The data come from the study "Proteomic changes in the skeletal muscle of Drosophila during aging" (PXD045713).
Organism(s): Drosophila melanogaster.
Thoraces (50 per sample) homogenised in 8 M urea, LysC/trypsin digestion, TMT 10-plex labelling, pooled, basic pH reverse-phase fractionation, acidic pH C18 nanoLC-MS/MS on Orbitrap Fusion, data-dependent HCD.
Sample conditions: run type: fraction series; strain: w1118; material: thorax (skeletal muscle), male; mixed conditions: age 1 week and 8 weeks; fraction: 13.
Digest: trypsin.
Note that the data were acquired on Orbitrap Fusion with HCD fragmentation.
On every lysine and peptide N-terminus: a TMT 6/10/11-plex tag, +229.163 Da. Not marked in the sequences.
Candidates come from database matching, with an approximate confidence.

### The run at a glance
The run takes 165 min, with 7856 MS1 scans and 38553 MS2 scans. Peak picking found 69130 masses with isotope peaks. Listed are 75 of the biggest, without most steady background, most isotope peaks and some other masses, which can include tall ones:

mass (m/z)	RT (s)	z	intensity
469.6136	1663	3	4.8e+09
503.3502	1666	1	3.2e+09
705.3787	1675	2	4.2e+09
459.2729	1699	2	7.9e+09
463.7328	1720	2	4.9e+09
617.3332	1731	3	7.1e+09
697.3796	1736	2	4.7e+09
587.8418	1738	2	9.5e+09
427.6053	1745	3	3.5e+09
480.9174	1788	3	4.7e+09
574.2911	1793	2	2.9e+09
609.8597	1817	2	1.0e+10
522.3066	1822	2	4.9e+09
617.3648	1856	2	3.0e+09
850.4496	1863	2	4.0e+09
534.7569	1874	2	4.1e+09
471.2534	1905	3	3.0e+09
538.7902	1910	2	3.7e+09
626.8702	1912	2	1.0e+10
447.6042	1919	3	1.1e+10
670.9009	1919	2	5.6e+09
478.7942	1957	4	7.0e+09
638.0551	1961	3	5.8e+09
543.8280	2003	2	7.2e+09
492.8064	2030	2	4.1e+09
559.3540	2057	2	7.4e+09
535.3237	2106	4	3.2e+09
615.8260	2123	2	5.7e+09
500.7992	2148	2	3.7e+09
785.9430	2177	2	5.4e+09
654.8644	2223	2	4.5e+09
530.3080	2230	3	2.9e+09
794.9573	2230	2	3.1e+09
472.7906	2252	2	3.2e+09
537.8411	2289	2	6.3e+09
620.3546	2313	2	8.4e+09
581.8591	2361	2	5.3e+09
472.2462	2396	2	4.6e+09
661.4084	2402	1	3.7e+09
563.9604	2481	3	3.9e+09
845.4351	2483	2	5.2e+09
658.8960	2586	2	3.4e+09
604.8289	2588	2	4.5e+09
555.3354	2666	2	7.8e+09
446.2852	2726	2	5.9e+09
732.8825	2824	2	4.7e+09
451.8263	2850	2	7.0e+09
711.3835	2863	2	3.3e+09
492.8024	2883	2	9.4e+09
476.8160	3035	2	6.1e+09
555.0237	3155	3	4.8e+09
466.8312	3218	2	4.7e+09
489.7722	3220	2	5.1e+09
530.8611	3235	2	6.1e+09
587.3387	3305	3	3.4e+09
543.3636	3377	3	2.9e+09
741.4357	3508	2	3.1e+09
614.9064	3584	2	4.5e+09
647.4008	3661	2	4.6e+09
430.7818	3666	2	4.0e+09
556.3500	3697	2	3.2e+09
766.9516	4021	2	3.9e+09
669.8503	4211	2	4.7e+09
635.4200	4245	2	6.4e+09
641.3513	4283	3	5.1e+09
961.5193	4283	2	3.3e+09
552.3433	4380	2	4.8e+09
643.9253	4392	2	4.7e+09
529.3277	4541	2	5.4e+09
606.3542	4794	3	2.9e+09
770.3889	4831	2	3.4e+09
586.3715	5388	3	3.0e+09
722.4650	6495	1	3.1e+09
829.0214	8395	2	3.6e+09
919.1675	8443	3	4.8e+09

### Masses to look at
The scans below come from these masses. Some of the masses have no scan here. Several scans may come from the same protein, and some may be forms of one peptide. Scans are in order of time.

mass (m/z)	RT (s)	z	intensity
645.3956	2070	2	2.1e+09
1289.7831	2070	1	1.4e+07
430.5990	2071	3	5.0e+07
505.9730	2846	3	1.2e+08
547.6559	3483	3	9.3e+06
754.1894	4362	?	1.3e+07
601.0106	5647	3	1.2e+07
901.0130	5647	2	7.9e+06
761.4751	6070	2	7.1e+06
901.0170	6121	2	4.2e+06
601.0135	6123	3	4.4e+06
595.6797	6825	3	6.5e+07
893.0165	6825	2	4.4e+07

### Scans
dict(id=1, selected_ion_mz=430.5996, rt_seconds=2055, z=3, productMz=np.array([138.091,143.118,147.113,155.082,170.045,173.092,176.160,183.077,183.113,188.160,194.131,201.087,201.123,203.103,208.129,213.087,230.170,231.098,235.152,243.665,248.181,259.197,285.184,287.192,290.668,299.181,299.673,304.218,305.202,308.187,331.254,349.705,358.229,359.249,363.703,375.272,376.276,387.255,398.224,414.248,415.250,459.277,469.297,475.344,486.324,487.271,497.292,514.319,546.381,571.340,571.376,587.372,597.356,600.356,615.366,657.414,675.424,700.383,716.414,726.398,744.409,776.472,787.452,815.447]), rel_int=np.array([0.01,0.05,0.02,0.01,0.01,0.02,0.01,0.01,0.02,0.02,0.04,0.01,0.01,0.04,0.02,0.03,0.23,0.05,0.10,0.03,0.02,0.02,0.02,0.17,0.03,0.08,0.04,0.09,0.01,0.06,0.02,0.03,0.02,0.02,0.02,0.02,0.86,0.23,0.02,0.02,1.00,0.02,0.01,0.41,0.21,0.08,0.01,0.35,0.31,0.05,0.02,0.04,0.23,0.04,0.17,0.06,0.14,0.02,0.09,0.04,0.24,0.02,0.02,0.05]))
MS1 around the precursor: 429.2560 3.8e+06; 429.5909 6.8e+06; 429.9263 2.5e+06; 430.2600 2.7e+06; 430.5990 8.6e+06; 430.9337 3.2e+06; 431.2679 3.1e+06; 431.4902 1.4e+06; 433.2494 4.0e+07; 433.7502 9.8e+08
Top candidate: GQVTEAVK
Certainty: confident, 99%
Also possible: none close
Source protein: Aldo-keto reductase 1B (Ar1, M9PF61)
Labelled peaks:
mz,ion
376.276,y1
475.344,y2
546.381,y3
675.424,y4
776.472,y5
287.192,b1
415.250,b2
514.319,b3
615.366,b4
744.409,b5
815.447,b6
359.249,y1-NH3
657.414,y4-H2O
398.224,b2-NH3
497.292,b3-NH3
597.356,b4-H2O
726.398,b5-H2O
259.197,a1
387.255,a2
486.324,a3
587.372,a4
716.414,a5
787.452,a6
173.092,EA-CO internal
183.077,EA-H2O internal
183.113,VT-H2O internal
201.087,EA internal
201.123,VT internal
203.103,TE-CO internal
213.087,TE-H2O internal
231.098,TE internal
230.170,intact tag

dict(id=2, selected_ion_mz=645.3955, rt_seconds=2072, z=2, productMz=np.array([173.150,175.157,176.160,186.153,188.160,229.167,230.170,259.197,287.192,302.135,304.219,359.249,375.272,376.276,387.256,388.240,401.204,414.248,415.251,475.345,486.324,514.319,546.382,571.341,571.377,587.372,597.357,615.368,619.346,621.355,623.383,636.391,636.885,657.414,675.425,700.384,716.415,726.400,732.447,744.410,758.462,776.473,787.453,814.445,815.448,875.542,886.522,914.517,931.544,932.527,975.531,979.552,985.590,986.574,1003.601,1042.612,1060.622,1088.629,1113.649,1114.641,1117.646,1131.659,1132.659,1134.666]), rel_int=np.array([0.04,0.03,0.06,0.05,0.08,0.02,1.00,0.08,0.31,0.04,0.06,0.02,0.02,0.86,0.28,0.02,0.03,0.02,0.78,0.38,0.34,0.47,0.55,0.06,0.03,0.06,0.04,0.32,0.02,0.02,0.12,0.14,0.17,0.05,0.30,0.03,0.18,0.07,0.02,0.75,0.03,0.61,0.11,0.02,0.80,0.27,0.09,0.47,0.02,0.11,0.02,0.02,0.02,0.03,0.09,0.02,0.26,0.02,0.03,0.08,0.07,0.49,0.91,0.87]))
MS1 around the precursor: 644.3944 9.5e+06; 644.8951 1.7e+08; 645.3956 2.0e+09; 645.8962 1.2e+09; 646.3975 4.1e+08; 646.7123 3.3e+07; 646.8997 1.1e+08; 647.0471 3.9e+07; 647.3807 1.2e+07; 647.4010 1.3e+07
The same neutral mass as scan 1, in a different charge state and at about the same time. The peaks in common include that scan's b4, b5, b6, y1, y2, y3, y4 and y5.
Top candidate: GQVTEAVK
Certainty: confident, 99%
Also possible: none close
Source protein: Aldo-keto reductase 1B (Ar1, M9PF61)
Labelled peaks:
mz,ion
376.276,y1
475.345,y2
546.382,y3
675.425,y4
776.473,y5
875.542,y6
1003.601,y7
287.192,b1
415.251,b2
514.319,b3
615.368,b4
744.410,b5
815.448,b6
914.517,b7
359.249,y1-NH3
657.414,y4-H2O
758.462,y5-H2O
985.590,y7-H2O
986.574,y7-NH3
597.357,b4-H2O
726.400,b5-H2O
259.197,a1
387.256,a2
486.324,a3
587.372,a4
716.415,a5
787.453,a6
886.522,a7
636.391,precursor-H2O++
636.885,precursor-NH3++
302.135,TEA internal
401.204,VTEA internal
230.170,intact tag

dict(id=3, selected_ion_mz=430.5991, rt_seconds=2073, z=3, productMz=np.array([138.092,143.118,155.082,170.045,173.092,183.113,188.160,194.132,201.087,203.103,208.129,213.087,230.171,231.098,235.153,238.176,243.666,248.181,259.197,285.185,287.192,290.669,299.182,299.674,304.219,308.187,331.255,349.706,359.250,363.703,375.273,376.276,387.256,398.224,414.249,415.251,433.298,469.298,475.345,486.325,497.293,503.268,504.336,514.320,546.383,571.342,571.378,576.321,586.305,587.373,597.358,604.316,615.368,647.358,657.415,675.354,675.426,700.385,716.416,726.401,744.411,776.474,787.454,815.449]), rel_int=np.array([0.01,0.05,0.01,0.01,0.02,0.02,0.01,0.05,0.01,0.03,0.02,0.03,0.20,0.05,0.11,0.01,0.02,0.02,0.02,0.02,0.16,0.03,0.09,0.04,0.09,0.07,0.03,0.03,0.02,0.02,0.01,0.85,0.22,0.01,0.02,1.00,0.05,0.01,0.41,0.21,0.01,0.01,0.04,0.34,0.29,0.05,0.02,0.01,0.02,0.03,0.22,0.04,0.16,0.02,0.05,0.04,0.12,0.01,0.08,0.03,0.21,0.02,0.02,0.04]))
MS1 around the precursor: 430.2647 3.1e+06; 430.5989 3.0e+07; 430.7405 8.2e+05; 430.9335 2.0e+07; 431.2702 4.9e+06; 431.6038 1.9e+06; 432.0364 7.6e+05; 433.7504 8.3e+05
The same neutral mass as scan 2, at another charge and at about the same time. Shared peaks include that scan's b4, b5, b6, y1, y2, y3, y4 and y5.
Top candidate: GQVTEAVK
Certainty: confident, 99%
Also possible: none close
Source protein: Aldo-keto reductase 1B (Ar1, M9PF61)
Labelled peaks:
mz,ion
376.276,y1
475.345,y2
238.176,y2++
546.383,y3
675.426,y4
776.474,y5
287.192,b1
415.251,b2
514.320,b3
615.368,b4
744.411,b5
815.449,b6
359.250,y1-NH3
657.415,y4-H2O
398.224,b2-NH3
497.293,b3-NH3
597.358,b4-H2O
726.401,b5-H2O
259.197,a1
387.256,a2
486.325,a3
587.373,a4
716.416,a5
787.454,a6
173.092,EA-CO internal
201.087,EA internal
203.103,TE-CO internal
213.087,TE-H2O internal
231.098,TE internal
230.171,intact tag

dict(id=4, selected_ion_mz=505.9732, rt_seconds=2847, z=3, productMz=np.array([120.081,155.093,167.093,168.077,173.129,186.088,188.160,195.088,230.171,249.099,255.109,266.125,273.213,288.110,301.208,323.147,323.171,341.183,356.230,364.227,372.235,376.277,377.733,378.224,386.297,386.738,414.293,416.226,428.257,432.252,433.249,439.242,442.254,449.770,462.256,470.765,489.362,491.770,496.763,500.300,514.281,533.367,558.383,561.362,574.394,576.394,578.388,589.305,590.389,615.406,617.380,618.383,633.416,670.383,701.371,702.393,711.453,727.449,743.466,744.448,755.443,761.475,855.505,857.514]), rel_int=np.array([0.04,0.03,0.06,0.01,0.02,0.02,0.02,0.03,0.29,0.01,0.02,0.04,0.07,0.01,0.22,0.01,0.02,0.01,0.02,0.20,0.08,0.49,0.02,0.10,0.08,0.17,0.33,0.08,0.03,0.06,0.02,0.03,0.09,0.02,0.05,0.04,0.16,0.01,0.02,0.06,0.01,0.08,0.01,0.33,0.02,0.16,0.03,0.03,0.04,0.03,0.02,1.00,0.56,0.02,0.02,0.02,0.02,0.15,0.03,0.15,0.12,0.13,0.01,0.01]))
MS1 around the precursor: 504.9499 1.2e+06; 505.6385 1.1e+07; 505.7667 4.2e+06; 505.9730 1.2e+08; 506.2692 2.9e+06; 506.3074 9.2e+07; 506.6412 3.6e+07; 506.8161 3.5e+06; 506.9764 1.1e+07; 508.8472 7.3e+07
Top candidate: ALFGHQGSIK
Certainty: confident, 99%
Also possible: none close
Source protein: GH09623p (Dmel\CG6330, Q9VBA0)
Labelled peaks:
mz,ion
376.277,y1
489.362,y2
576.394,y3
633.416,y4
761.475,y5
449.770,y6++
301.208,b1
414.293,b2
561.362,b3
618.383,b4
755.443,b5
378.224,b5++
442.254,b6++
470.765,b7++
514.281,b8++
558.383,y3-H2O
615.406,y4-H2O
743.466,y5-H2O
744.448,y5-NH3
372.235,y5-H2O++
433.249,b6-H2O++
462.256,b7-NH3++
273.213,a1
386.297,a2
533.367,a3
590.389,a4
727.449,a5
500.300,precursor-NH3+++
167.093,GH-CO internal
186.088,QG internal
195.088,GH internal
266.125,HQ internal
323.147,GHQ internal
120.081,F immonium
230.171,intact tag

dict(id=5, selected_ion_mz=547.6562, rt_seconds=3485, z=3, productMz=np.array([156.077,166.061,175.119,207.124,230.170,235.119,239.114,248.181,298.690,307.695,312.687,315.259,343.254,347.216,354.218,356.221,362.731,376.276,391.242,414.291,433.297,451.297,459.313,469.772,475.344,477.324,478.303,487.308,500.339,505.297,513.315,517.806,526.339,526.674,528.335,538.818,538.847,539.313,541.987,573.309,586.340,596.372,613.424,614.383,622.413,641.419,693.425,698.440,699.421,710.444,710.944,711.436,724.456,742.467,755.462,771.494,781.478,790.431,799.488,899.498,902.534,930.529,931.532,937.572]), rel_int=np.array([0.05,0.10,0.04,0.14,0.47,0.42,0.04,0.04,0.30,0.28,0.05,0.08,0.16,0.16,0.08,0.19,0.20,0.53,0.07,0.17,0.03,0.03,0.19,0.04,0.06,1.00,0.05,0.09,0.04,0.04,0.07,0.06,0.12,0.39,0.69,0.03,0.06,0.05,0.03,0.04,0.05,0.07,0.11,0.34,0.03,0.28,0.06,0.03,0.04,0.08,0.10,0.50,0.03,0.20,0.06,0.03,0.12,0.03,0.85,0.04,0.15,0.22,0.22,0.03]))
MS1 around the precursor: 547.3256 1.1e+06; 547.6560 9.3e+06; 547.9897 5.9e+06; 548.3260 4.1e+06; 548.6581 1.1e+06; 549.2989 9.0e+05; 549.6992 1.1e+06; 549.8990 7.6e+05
Top candidate: LANLTGMPHTK
Certainty: confident, 99%
Also possible: none close
Source protein: IP09819p (Dmel\CG15602, Q4QQ70)
Labelled peaks:
mz,ion
376.276,y1
477.324,y2
614.383,y3
307.695,y3++
711.436,y4
356.221,y4++
899.498,y6
343.254,b1
414.291,b2
528.335,b3
641.419,b4
742.467,b5
799.488,b6
930.529,b7
459.313,y2-H2O
596.372,y3-H2O
298.690,y3-H2O++
693.425,y4-H2O
347.216,y4-H2O++
724.456,b5-H2O
781.478,b6-H2O
315.259,a1
500.339,a3
613.424,a4
771.494,a6
902.534,a7
541.987,precursor-NH3+++
207.124,PH-CO internal
235.119,PH internal
239.114,HT internal
230.170,intact tag
931.532,b7 isotope

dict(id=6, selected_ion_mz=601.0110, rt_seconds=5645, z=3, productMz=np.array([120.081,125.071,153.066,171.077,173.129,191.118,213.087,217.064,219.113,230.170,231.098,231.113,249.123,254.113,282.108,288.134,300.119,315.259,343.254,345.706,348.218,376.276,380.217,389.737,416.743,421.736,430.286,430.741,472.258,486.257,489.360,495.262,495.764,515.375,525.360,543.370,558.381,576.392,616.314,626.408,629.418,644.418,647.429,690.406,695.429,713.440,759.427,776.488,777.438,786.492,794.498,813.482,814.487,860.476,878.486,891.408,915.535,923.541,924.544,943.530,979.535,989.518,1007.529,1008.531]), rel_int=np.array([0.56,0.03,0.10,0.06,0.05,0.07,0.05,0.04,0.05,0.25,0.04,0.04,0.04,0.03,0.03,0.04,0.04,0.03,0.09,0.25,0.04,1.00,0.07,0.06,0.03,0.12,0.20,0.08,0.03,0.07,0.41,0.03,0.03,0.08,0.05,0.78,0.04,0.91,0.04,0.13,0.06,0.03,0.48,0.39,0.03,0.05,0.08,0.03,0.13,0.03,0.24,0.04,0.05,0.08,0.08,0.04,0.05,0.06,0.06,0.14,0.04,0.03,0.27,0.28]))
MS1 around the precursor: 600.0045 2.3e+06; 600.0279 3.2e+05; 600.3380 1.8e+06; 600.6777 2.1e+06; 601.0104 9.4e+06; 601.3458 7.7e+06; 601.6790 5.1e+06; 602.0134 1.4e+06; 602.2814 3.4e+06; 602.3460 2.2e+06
Top candidate: LSLM(+15.99)STEFASIK
Certainty: confident, 99%
Also possible: none close
Source protein: LD34147p (Dmel\CG5080, Q7K3E2)
Labelled peaks:
mz,ion
376.276,y1
489.360,y2
576.392,y3
647.429,y4
794.498,y5
923.541,y6
343.254,b1
430.286,b2
543.370,b3
690.406,b4
777.438,b5
878.486,b6
1007.529,b7
558.381,y3-H2O
629.418,y4-H2O
776.488,y5-H2O
525.360,b3-H2O
626.408,b4-CH4SO
713.440,b5-CH4SO
759.427,b5-H2O
814.487,b6-CH4SO
860.476,b6-H2O
943.530,b7-CH4SO
989.518,b7-H2O
315.259,a1
515.375,a3
979.535,a7
191.118,FA-CO internal
213.087,TE-H2O internal
219.113,FA internal
231.098,TE internal
120.081,F immonium
230.170,intact tag
924.544,y6 isotope
1008.531,b7 isotope

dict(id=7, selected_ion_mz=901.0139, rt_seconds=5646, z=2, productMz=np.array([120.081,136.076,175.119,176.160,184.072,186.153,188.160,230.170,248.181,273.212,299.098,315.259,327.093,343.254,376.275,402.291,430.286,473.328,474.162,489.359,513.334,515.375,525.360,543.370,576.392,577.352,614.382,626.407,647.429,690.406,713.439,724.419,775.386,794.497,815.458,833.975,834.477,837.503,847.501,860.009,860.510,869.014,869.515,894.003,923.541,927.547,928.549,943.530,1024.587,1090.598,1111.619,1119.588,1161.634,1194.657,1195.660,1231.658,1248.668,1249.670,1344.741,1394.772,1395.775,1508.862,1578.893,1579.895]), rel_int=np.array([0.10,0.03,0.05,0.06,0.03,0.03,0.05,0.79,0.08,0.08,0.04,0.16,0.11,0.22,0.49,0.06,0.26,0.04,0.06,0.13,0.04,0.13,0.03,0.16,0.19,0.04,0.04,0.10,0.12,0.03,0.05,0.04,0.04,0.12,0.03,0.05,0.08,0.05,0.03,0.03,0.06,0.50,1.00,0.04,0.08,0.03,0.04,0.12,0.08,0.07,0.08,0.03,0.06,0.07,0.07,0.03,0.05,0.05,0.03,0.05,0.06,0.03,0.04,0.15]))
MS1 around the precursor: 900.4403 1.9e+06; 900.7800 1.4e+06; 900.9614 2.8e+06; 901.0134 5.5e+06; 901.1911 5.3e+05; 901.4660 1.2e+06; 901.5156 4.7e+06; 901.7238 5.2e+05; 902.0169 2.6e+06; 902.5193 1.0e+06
Same neutral mass as scan 6, in a different charge state and at about the same time. Recurring here: that scan's b3, b4, y1, y2, y3, y4, y5 and y6.
Top candidate: LSLM(+15.99)STEFASIK
Certainty: confident, 99%
Also possible: none close
Source protein: LD34147p (Dmel\CG5080, Q7K3E2)
Labelled peaks:
mz,ion
376.275,y1
489.359,y2
576.392,y3
647.429,y4
794.497,y5
923.541,y6
1024.587,y7
1111.619,y8
343.254,b1
430.286,b2
543.370,b3
690.406,b4
1194.657,y9-CH4SO
1394.772,y11-CH4SO
525.360,b3-H2O
626.407,b4-CH4SO
713.439,b5-CH4SO
943.530,b7-CH4SO
1090.598,b8-CH4SO
1161.634,b9-CH4SO
1248.668,b10-CH4SO
315.259,a1
402.291,a2
515.375,a3
869.014,precursor-CH4SO++
120.081,F immonium
230.170,intact tag
869.515,precursor-CH4SO++ isotope
1195.660,y9-CH4SO isotope
1249.670,b10-CH4SO isotope
1395.775,y11-CH4SO isotope

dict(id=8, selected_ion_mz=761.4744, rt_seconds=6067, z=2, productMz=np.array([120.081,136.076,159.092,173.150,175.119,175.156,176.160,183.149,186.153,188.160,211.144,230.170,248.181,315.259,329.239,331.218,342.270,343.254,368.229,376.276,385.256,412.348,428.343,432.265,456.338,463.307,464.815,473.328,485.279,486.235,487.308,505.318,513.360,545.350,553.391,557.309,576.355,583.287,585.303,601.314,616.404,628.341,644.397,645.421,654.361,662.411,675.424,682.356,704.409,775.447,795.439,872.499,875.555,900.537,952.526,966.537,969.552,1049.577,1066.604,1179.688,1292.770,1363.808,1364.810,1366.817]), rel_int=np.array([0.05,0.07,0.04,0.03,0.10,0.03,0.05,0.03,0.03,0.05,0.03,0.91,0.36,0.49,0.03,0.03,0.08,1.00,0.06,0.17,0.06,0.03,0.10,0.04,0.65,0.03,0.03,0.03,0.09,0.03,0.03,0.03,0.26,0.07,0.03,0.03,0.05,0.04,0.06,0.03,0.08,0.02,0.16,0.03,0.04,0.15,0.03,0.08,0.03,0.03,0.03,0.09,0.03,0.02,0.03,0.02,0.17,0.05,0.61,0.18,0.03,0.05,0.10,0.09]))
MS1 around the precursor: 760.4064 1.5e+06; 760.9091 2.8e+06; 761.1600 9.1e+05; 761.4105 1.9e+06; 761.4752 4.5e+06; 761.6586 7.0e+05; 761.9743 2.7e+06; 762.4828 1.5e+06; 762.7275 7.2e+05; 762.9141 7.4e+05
Top candidate: ILPPPAGYVPLR
Certainty: confident, 99%
Also possible: none close
Source protein: Splicing factor 3B subunit 1 (Sf3b1, Q9VPR5)
Labelled peaks:
mz,ion
175.119,y1
385.256,y3
704.409,y6
775.447,y7
872.499,y8
969.552,y9
485.279,y9++
1066.604,y10
1179.688,y11
343.254,b1
456.338,b2
553.391,b3
875.555,b7
368.229,y3-NH3
952.526,y9-NH3
1049.577,y10-NH3
315.259,a1
428.343,a2
183.149,LP-CO internal
211.144,LP internal
486.235,PPAGY internal
583.287,PPPAGY internal
585.303,PPAGYV internal
136.076,Y immonium
230.170,intact tag

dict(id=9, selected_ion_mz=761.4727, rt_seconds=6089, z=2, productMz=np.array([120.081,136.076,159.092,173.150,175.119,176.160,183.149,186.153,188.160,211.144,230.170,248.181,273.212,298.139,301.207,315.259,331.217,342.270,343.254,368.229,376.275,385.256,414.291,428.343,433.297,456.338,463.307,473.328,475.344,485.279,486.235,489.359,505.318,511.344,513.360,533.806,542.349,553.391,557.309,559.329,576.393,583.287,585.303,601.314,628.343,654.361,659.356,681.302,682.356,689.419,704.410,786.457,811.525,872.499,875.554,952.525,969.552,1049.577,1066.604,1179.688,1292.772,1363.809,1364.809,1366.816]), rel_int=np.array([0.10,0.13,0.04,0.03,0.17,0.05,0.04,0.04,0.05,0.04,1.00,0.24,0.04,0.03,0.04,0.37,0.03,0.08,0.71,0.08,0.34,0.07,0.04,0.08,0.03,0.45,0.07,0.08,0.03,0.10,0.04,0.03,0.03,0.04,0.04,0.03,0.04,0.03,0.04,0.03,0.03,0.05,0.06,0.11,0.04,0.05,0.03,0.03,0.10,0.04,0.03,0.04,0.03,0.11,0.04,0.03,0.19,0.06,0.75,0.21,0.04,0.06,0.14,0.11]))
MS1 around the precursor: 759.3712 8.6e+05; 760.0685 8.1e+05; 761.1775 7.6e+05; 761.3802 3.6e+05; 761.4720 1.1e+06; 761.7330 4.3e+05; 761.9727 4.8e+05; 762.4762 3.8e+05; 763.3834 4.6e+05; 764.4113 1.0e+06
Same precursor as scan 8 and at about the same time. The peaks in common include scan 8's y1, y3, y6, y8, y9, y9++, y10 and y11.
Top candidate: ILPPPAGYVPLR
Certainty: confident, 99%
Also possible: none close
Source protein: Splicing factor 3B subunit 1 (Sf3b1, Q9VPR5)
Labelled peaks:
mz,ion
175.119,y1
385.256,y3
704.410,y6
872.499,y8
969.552,y9
485.279,y9++
1066.604,y10
533.806,y10++
1179.688,y11
343.254,b1
456.338,b2
553.391,b3
875.554,b7
368.229,y3-NH3
952.525,y9-NH3
1049.577,y10-NH3
315.259,a1
428.343,a2
183.149,LP-CO internal
211.144,LP internal
486.235,PPAGY internal
583.287,PPPAGY internal
585.303,PPAGYV internal
136.076,Y immonium
230.170,intact tag

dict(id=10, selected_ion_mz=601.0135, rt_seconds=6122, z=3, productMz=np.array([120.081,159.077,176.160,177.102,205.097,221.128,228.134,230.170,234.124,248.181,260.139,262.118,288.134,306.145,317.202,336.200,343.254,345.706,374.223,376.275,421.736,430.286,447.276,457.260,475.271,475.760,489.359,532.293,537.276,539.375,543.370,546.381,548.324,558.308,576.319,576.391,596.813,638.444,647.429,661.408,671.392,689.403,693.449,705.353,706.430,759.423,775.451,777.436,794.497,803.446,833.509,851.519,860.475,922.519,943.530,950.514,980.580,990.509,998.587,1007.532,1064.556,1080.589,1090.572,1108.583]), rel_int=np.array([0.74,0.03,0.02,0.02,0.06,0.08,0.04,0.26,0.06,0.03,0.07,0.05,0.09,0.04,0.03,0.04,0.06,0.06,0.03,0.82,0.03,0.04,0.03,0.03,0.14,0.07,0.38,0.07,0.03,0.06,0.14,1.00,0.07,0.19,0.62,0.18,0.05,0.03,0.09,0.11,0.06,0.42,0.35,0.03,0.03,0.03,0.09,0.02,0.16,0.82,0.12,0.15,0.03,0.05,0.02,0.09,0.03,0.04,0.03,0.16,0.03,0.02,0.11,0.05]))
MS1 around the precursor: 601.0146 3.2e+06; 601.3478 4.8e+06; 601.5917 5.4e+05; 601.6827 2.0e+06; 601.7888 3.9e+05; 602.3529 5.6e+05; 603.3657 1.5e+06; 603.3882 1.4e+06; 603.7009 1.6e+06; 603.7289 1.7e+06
Same neutral mass as scan 7, in a different charge state, but 8 min later. The peaks in common include scan 7's b1, b2, b3, y1, y2, y3, y4 and y5.
Top candidate: LSLM(+15.99)STEFASIK
Certainty: confident, 99%
Also possible: none close
Source protein: LD34147p (Dmel\CG5080, Q7K3E2)
Labelled peaks:
mz,ion
376.275,y1
489.359,y2
576.391,y3
647.429,y4
794.497,y5
343.254,b1
430.286,b2
543.370,b3
777.436,b5
1007.532,b7
759.423,b5-H2O
860.475,b6-H2O
943.530,b7-CH4SO
288.134,FAS-H2O internal
306.145,FAS internal
120.081,F immonium
230.170,intact tag

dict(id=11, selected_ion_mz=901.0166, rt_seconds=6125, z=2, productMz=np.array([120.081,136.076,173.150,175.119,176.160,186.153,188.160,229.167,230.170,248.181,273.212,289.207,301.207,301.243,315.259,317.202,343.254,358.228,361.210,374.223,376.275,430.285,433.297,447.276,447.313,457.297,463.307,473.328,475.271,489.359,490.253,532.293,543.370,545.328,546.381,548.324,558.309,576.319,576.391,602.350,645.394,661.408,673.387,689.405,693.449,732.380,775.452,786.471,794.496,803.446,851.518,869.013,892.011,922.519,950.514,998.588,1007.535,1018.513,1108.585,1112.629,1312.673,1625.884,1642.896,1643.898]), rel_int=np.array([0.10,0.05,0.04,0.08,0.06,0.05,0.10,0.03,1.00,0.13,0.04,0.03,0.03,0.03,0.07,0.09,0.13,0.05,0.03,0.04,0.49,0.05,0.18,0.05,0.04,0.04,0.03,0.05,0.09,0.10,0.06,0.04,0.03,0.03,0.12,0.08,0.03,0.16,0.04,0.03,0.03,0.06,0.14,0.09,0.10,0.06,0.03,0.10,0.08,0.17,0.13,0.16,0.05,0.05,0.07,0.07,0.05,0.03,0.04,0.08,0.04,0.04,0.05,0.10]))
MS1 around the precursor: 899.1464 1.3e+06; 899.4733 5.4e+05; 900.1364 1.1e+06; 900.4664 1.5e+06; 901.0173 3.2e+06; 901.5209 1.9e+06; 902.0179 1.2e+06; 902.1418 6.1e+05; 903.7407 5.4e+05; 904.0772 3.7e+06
The same neutral mass as scan 10, at another charge and at about the same time. Shared peaks include scan 10's b1, b2, b3, b7, y1, y2, y3 and y5.
Top candidate: LSLM(+15.99)STEFASIK
Certainty: confident, 99%
Also possible: none close
Source protein: LD34147p (Dmel\CG5080, Q7K3E2)
Labelled peaks:
mz,ion
376.275,y1
489.359,y2
576.391,y3
794.496,y5
343.254,b1
430.285,b2
543.370,b3
1007.535,b7
1312.673,b10
315.259,a1
869.013,precursor-CH4SO++
892.011,precursor-H2O++
120.081,F immonium
230.170,intact tag

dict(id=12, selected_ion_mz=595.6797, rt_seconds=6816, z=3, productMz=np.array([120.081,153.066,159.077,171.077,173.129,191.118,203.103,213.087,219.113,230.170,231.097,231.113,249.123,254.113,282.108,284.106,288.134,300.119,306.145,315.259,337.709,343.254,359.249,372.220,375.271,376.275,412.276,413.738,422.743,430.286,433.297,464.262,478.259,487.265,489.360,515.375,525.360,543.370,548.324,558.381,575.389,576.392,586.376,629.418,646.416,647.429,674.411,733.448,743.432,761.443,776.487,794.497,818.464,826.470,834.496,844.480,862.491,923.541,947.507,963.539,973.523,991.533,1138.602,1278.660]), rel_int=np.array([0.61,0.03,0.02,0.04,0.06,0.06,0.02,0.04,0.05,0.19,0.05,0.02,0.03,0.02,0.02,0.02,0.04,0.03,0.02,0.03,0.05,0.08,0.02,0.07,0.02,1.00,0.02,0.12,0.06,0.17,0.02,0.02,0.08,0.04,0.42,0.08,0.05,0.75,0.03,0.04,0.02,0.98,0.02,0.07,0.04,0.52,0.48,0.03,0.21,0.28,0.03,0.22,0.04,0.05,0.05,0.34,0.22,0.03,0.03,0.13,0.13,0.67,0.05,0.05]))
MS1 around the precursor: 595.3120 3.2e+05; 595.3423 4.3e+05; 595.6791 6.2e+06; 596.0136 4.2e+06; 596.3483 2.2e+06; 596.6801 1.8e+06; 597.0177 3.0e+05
Compared with scan 6, the neutral mass is about 15.99 Da lighter. Shared peaks include that scan's b2, b3, y1, y2, y3, y4, y5 and y6. Shifted by that mass: that scan's b4 to 674.411, b5 to 761.443, b6 to 862.491, b7 to 991.533.
Top candidate: LSLMSTEFASIK
Certainty: confident, 99%
Also possible: none close
Source protein: LD34147p (Dmel\CG5080, Q7K3E2)
Labelled peaks:
mz,ion
376.275,y1
489.360,y2
576.392,y3
647.429,y4
794.497,y5
923.541,y6
343.254,b1
430.286,b2
543.370,b3
674.411,b4
761.443,b5
862.491,b6
991.533,b7
1138.602,b8
359.249,y1-NH3
558.381,y3-H2O
629.418,y4-H2O
776.487,y5-H2O
412.276,b2-H2O
525.360,b3-H2O
743.432,b5-H2O
844.480,b6-H2O
973.523,b7-H2O
1278.660,b10-H2O
315.259,a1
515.375,a3
646.416,a4
733.448,a5
834.496,a6
963.539,a7
159.077,AS internal
191.118,FA-CO internal
203.103,TE-CO internal
213.087,TE-H2O internal
219.113,FA internal
231.097,TE internal
288.134,FAS-H2O internal
306.145,FAS internal
120.081,F immonium
230.170,intact tag

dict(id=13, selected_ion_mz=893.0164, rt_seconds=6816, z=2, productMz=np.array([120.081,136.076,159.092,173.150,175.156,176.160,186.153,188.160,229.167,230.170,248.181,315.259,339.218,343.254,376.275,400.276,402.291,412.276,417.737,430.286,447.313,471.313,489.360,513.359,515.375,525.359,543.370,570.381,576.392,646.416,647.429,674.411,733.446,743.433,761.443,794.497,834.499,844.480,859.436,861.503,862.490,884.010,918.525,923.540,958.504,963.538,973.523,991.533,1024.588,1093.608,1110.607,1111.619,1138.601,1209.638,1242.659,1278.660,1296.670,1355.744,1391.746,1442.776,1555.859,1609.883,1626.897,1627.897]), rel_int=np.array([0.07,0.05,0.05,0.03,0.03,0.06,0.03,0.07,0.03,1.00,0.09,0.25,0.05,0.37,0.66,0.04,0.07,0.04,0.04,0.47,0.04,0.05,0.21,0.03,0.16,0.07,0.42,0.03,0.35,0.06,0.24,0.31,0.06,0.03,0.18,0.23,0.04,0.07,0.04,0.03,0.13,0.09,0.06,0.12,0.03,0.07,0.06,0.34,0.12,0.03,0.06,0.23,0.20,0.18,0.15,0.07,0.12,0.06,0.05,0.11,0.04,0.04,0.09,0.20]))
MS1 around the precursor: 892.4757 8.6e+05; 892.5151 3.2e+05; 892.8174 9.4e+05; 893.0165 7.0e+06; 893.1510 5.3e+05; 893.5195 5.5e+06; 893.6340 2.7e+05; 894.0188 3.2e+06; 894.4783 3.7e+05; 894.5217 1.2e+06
The same neutral mass as scan 12, at another charge and at about the same time. Recurring here: scan 12's b7, b8, y1, y2, y3, y4, y5 and y6.
Top candidate: LSLMSTEFASIK
Certainty: confident, 99%
Also possible: none close
Source protein: LD34147p (Dmel\CG5080, Q7K3E2)
Labelled peaks:
mz,ion
376.275,y1
489.360,y2
576.392,y3
647.429,y4
794.497,y5
923.540,y6
1024.588,y7
1111.619,y8
1242.659,y9
1355.744,y10
1442.776,y11
343.254,b1
430.286,b2
543.370,b3
674.411,b4
761.443,b5
862.490,b6
991.533,b7
1138.601,b8
1209.638,b9
1296.670,b10
1093.608,y8-H2O
412.276,b2-H2O
525.359,b3-H2O
743.433,b5-H2O
844.480,b6-H2O
973.523,b7-H2O
1278.660,b10-H2O
1391.746,b11-H2O
315.259,a1
402.291,a2
515.375,a3
646.416,a4
733.446,a5
834.499,a6
963.538,a7
1110.607,a8
884.010,precursor-H2O++
120.081,F immonium
230.170,intact tag

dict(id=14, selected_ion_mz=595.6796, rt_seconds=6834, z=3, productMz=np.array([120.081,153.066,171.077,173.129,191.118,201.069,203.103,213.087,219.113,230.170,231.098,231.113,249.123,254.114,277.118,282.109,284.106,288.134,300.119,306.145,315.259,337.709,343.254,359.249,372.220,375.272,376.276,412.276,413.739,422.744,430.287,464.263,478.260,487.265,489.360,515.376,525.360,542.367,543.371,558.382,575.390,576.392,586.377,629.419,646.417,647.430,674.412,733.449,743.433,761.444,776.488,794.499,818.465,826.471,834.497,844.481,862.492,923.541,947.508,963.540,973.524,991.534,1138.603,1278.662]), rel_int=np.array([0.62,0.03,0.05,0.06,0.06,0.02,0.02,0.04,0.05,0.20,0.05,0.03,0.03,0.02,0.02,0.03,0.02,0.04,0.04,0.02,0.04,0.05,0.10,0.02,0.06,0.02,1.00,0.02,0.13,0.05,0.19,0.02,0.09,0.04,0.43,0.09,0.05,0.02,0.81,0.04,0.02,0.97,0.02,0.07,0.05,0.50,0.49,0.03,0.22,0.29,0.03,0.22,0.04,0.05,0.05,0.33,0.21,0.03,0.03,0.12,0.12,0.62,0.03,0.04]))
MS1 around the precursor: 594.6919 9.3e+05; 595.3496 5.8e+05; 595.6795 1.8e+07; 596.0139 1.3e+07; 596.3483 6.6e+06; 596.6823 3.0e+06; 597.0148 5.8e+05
Same precursor as scan 12 and at about the same time. The peaks in common include scan 12's b7, b8, y1, y2, y3, y4, y5 and y6.
Top candidate: LSLMSTEFASIK
Certainty: confident, 99%
Also possible: none close
Source protein: LD34147p (Dmel\CG5080, Q7K3E2)
Labelled peaks:
mz,ion
376.276,y1
489.360,y2
576.392,y3
647.430,y4
794.499,y5
923.541,y6
343.254,b1
430.287,b2
543.371,b3
674.412,b4
761.444,b5
862.492,b6
991.534,b7
1138.603,b8
359.249,y1-NH3
558.382,y3-H2O
629.419,y4-H2O
776.488,y5-H2O
412.276,b2-H2O
525.360,b3-H2O
743.433,b5-H2O
844.481,b6-H2O
973.524,b7-H2O
1278.662,b10-H2O
315.259,a1
515.376,a3
646.417,a4
733.449,a5
834.497,a6
963.540,a7
191.118,FA-CO internal
203.103,TE-CO internal
213.087,TE-H2O internal
219.113,FA internal
231.098,TE internal
249.123,EF-CO internal
277.118,EF internal
288.134,FAS-H2O internal
306.145,FAS internal
120.081,F immonium
230.170,intact tag

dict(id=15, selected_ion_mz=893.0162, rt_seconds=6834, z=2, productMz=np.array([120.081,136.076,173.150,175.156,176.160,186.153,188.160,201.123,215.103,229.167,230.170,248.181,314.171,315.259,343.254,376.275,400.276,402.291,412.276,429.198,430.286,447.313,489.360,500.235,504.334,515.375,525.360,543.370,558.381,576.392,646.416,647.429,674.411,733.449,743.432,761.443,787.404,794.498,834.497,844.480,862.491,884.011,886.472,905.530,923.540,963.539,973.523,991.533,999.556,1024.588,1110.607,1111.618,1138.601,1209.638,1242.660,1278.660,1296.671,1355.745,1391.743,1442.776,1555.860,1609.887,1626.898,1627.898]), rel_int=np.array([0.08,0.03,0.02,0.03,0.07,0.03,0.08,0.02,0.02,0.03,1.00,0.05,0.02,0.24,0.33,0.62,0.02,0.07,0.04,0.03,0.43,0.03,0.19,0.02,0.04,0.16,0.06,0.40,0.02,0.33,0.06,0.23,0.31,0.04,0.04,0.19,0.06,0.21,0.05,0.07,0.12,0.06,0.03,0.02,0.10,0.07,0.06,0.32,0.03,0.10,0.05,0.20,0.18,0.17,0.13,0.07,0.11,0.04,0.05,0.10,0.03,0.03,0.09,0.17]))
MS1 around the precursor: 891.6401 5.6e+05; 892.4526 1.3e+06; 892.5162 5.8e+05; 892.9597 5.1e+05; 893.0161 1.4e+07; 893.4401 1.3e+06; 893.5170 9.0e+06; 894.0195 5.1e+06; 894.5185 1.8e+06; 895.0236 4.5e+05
The same precursor as scan 13 and at about the same time. Recurring here: scan 13's y4, y5, y6, y7, y8, y9, y10 and y11.
Top candidate: LSLMSTEFASIK
Certainty: confident, 99%
Also possible: none close
Source protein: LD34147p (Dmel\CG5080, Q7K3E2)
Labelled peaks:
mz,ion
376.275,y1
489.360,y2
576.392,y3
647.429,y4
794.498,y5
923.540,y6
1024.588,y7
1111.618,y8
1242.660,y9
1355.745,y10
1442.776,y11
343.254,b1
430.286,b2
543.370,b3
674.411,b4
761.443,b5
862.491,b6
991.533,b7
1138.601,b8
1209.638,b9
1296.671,b10
558.381,y3-H2O
905.530,y6-H2O
412.276,b2-H2O
525.360,b3-H2O
743.432,b5-H2O
844.480,b6-H2O
973.523,b7-H2O
1278.660,b10-H2O
1391.743,b11-H2O
315.259,a1
402.291,a2
515.375,a3
646.416,a4
733.449,a5
834.497,a6
963.539,a7
1110.607,a8
884.011,precursor-H2O++
201.123,SL internal
120.081,F immonium
230.170,intact tag

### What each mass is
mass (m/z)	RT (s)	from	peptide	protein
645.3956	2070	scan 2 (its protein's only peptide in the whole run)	GQVTEAVK	Ar1 (rests on one peptide)
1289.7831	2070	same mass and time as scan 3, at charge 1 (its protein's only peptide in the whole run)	GQVTEAVK	Ar1 (rests on one peptide)
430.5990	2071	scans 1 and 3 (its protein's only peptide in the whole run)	GQVTEAVK	Ar1 (rests on one peptide)
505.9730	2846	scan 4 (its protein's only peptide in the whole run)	ALFGHQGSIK	GH09623p (Q9VBA0) (rests on one peptide)
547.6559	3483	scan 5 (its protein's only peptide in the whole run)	LANLTGMPHTK	IP09819p (Q4QQ70) (rests on one peptide)
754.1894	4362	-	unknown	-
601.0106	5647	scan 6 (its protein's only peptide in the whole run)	LSLM(+15.99)STEFASIK	LD34147p (Q7K3E2) (rests on one peptide)
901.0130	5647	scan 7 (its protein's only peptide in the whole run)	LSLM(+15.99)STEFASIK	LD34147p (Q7K3E2) (rests on one peptide)
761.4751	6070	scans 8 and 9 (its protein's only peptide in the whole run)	ILPPPAGYVPLR	Sf3b1 (rests on one peptide)
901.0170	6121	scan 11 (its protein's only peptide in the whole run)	LSLM(+15.99)STEFASIK	LD34147p (Q7K3E2) (rests on one peptide)
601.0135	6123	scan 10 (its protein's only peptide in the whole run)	LSLM(+15.99)STEFASIK	LD34147p (Q7K3E2) (rests on one peptide)
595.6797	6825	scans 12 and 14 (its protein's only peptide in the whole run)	LSLMSTEFASIK	LD34147p (Q7K3E2) (rests on one peptide)
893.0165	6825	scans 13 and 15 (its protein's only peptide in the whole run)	LSLMSTEFASIK	LD34147p (Q7K3E2) (rests on one peptide)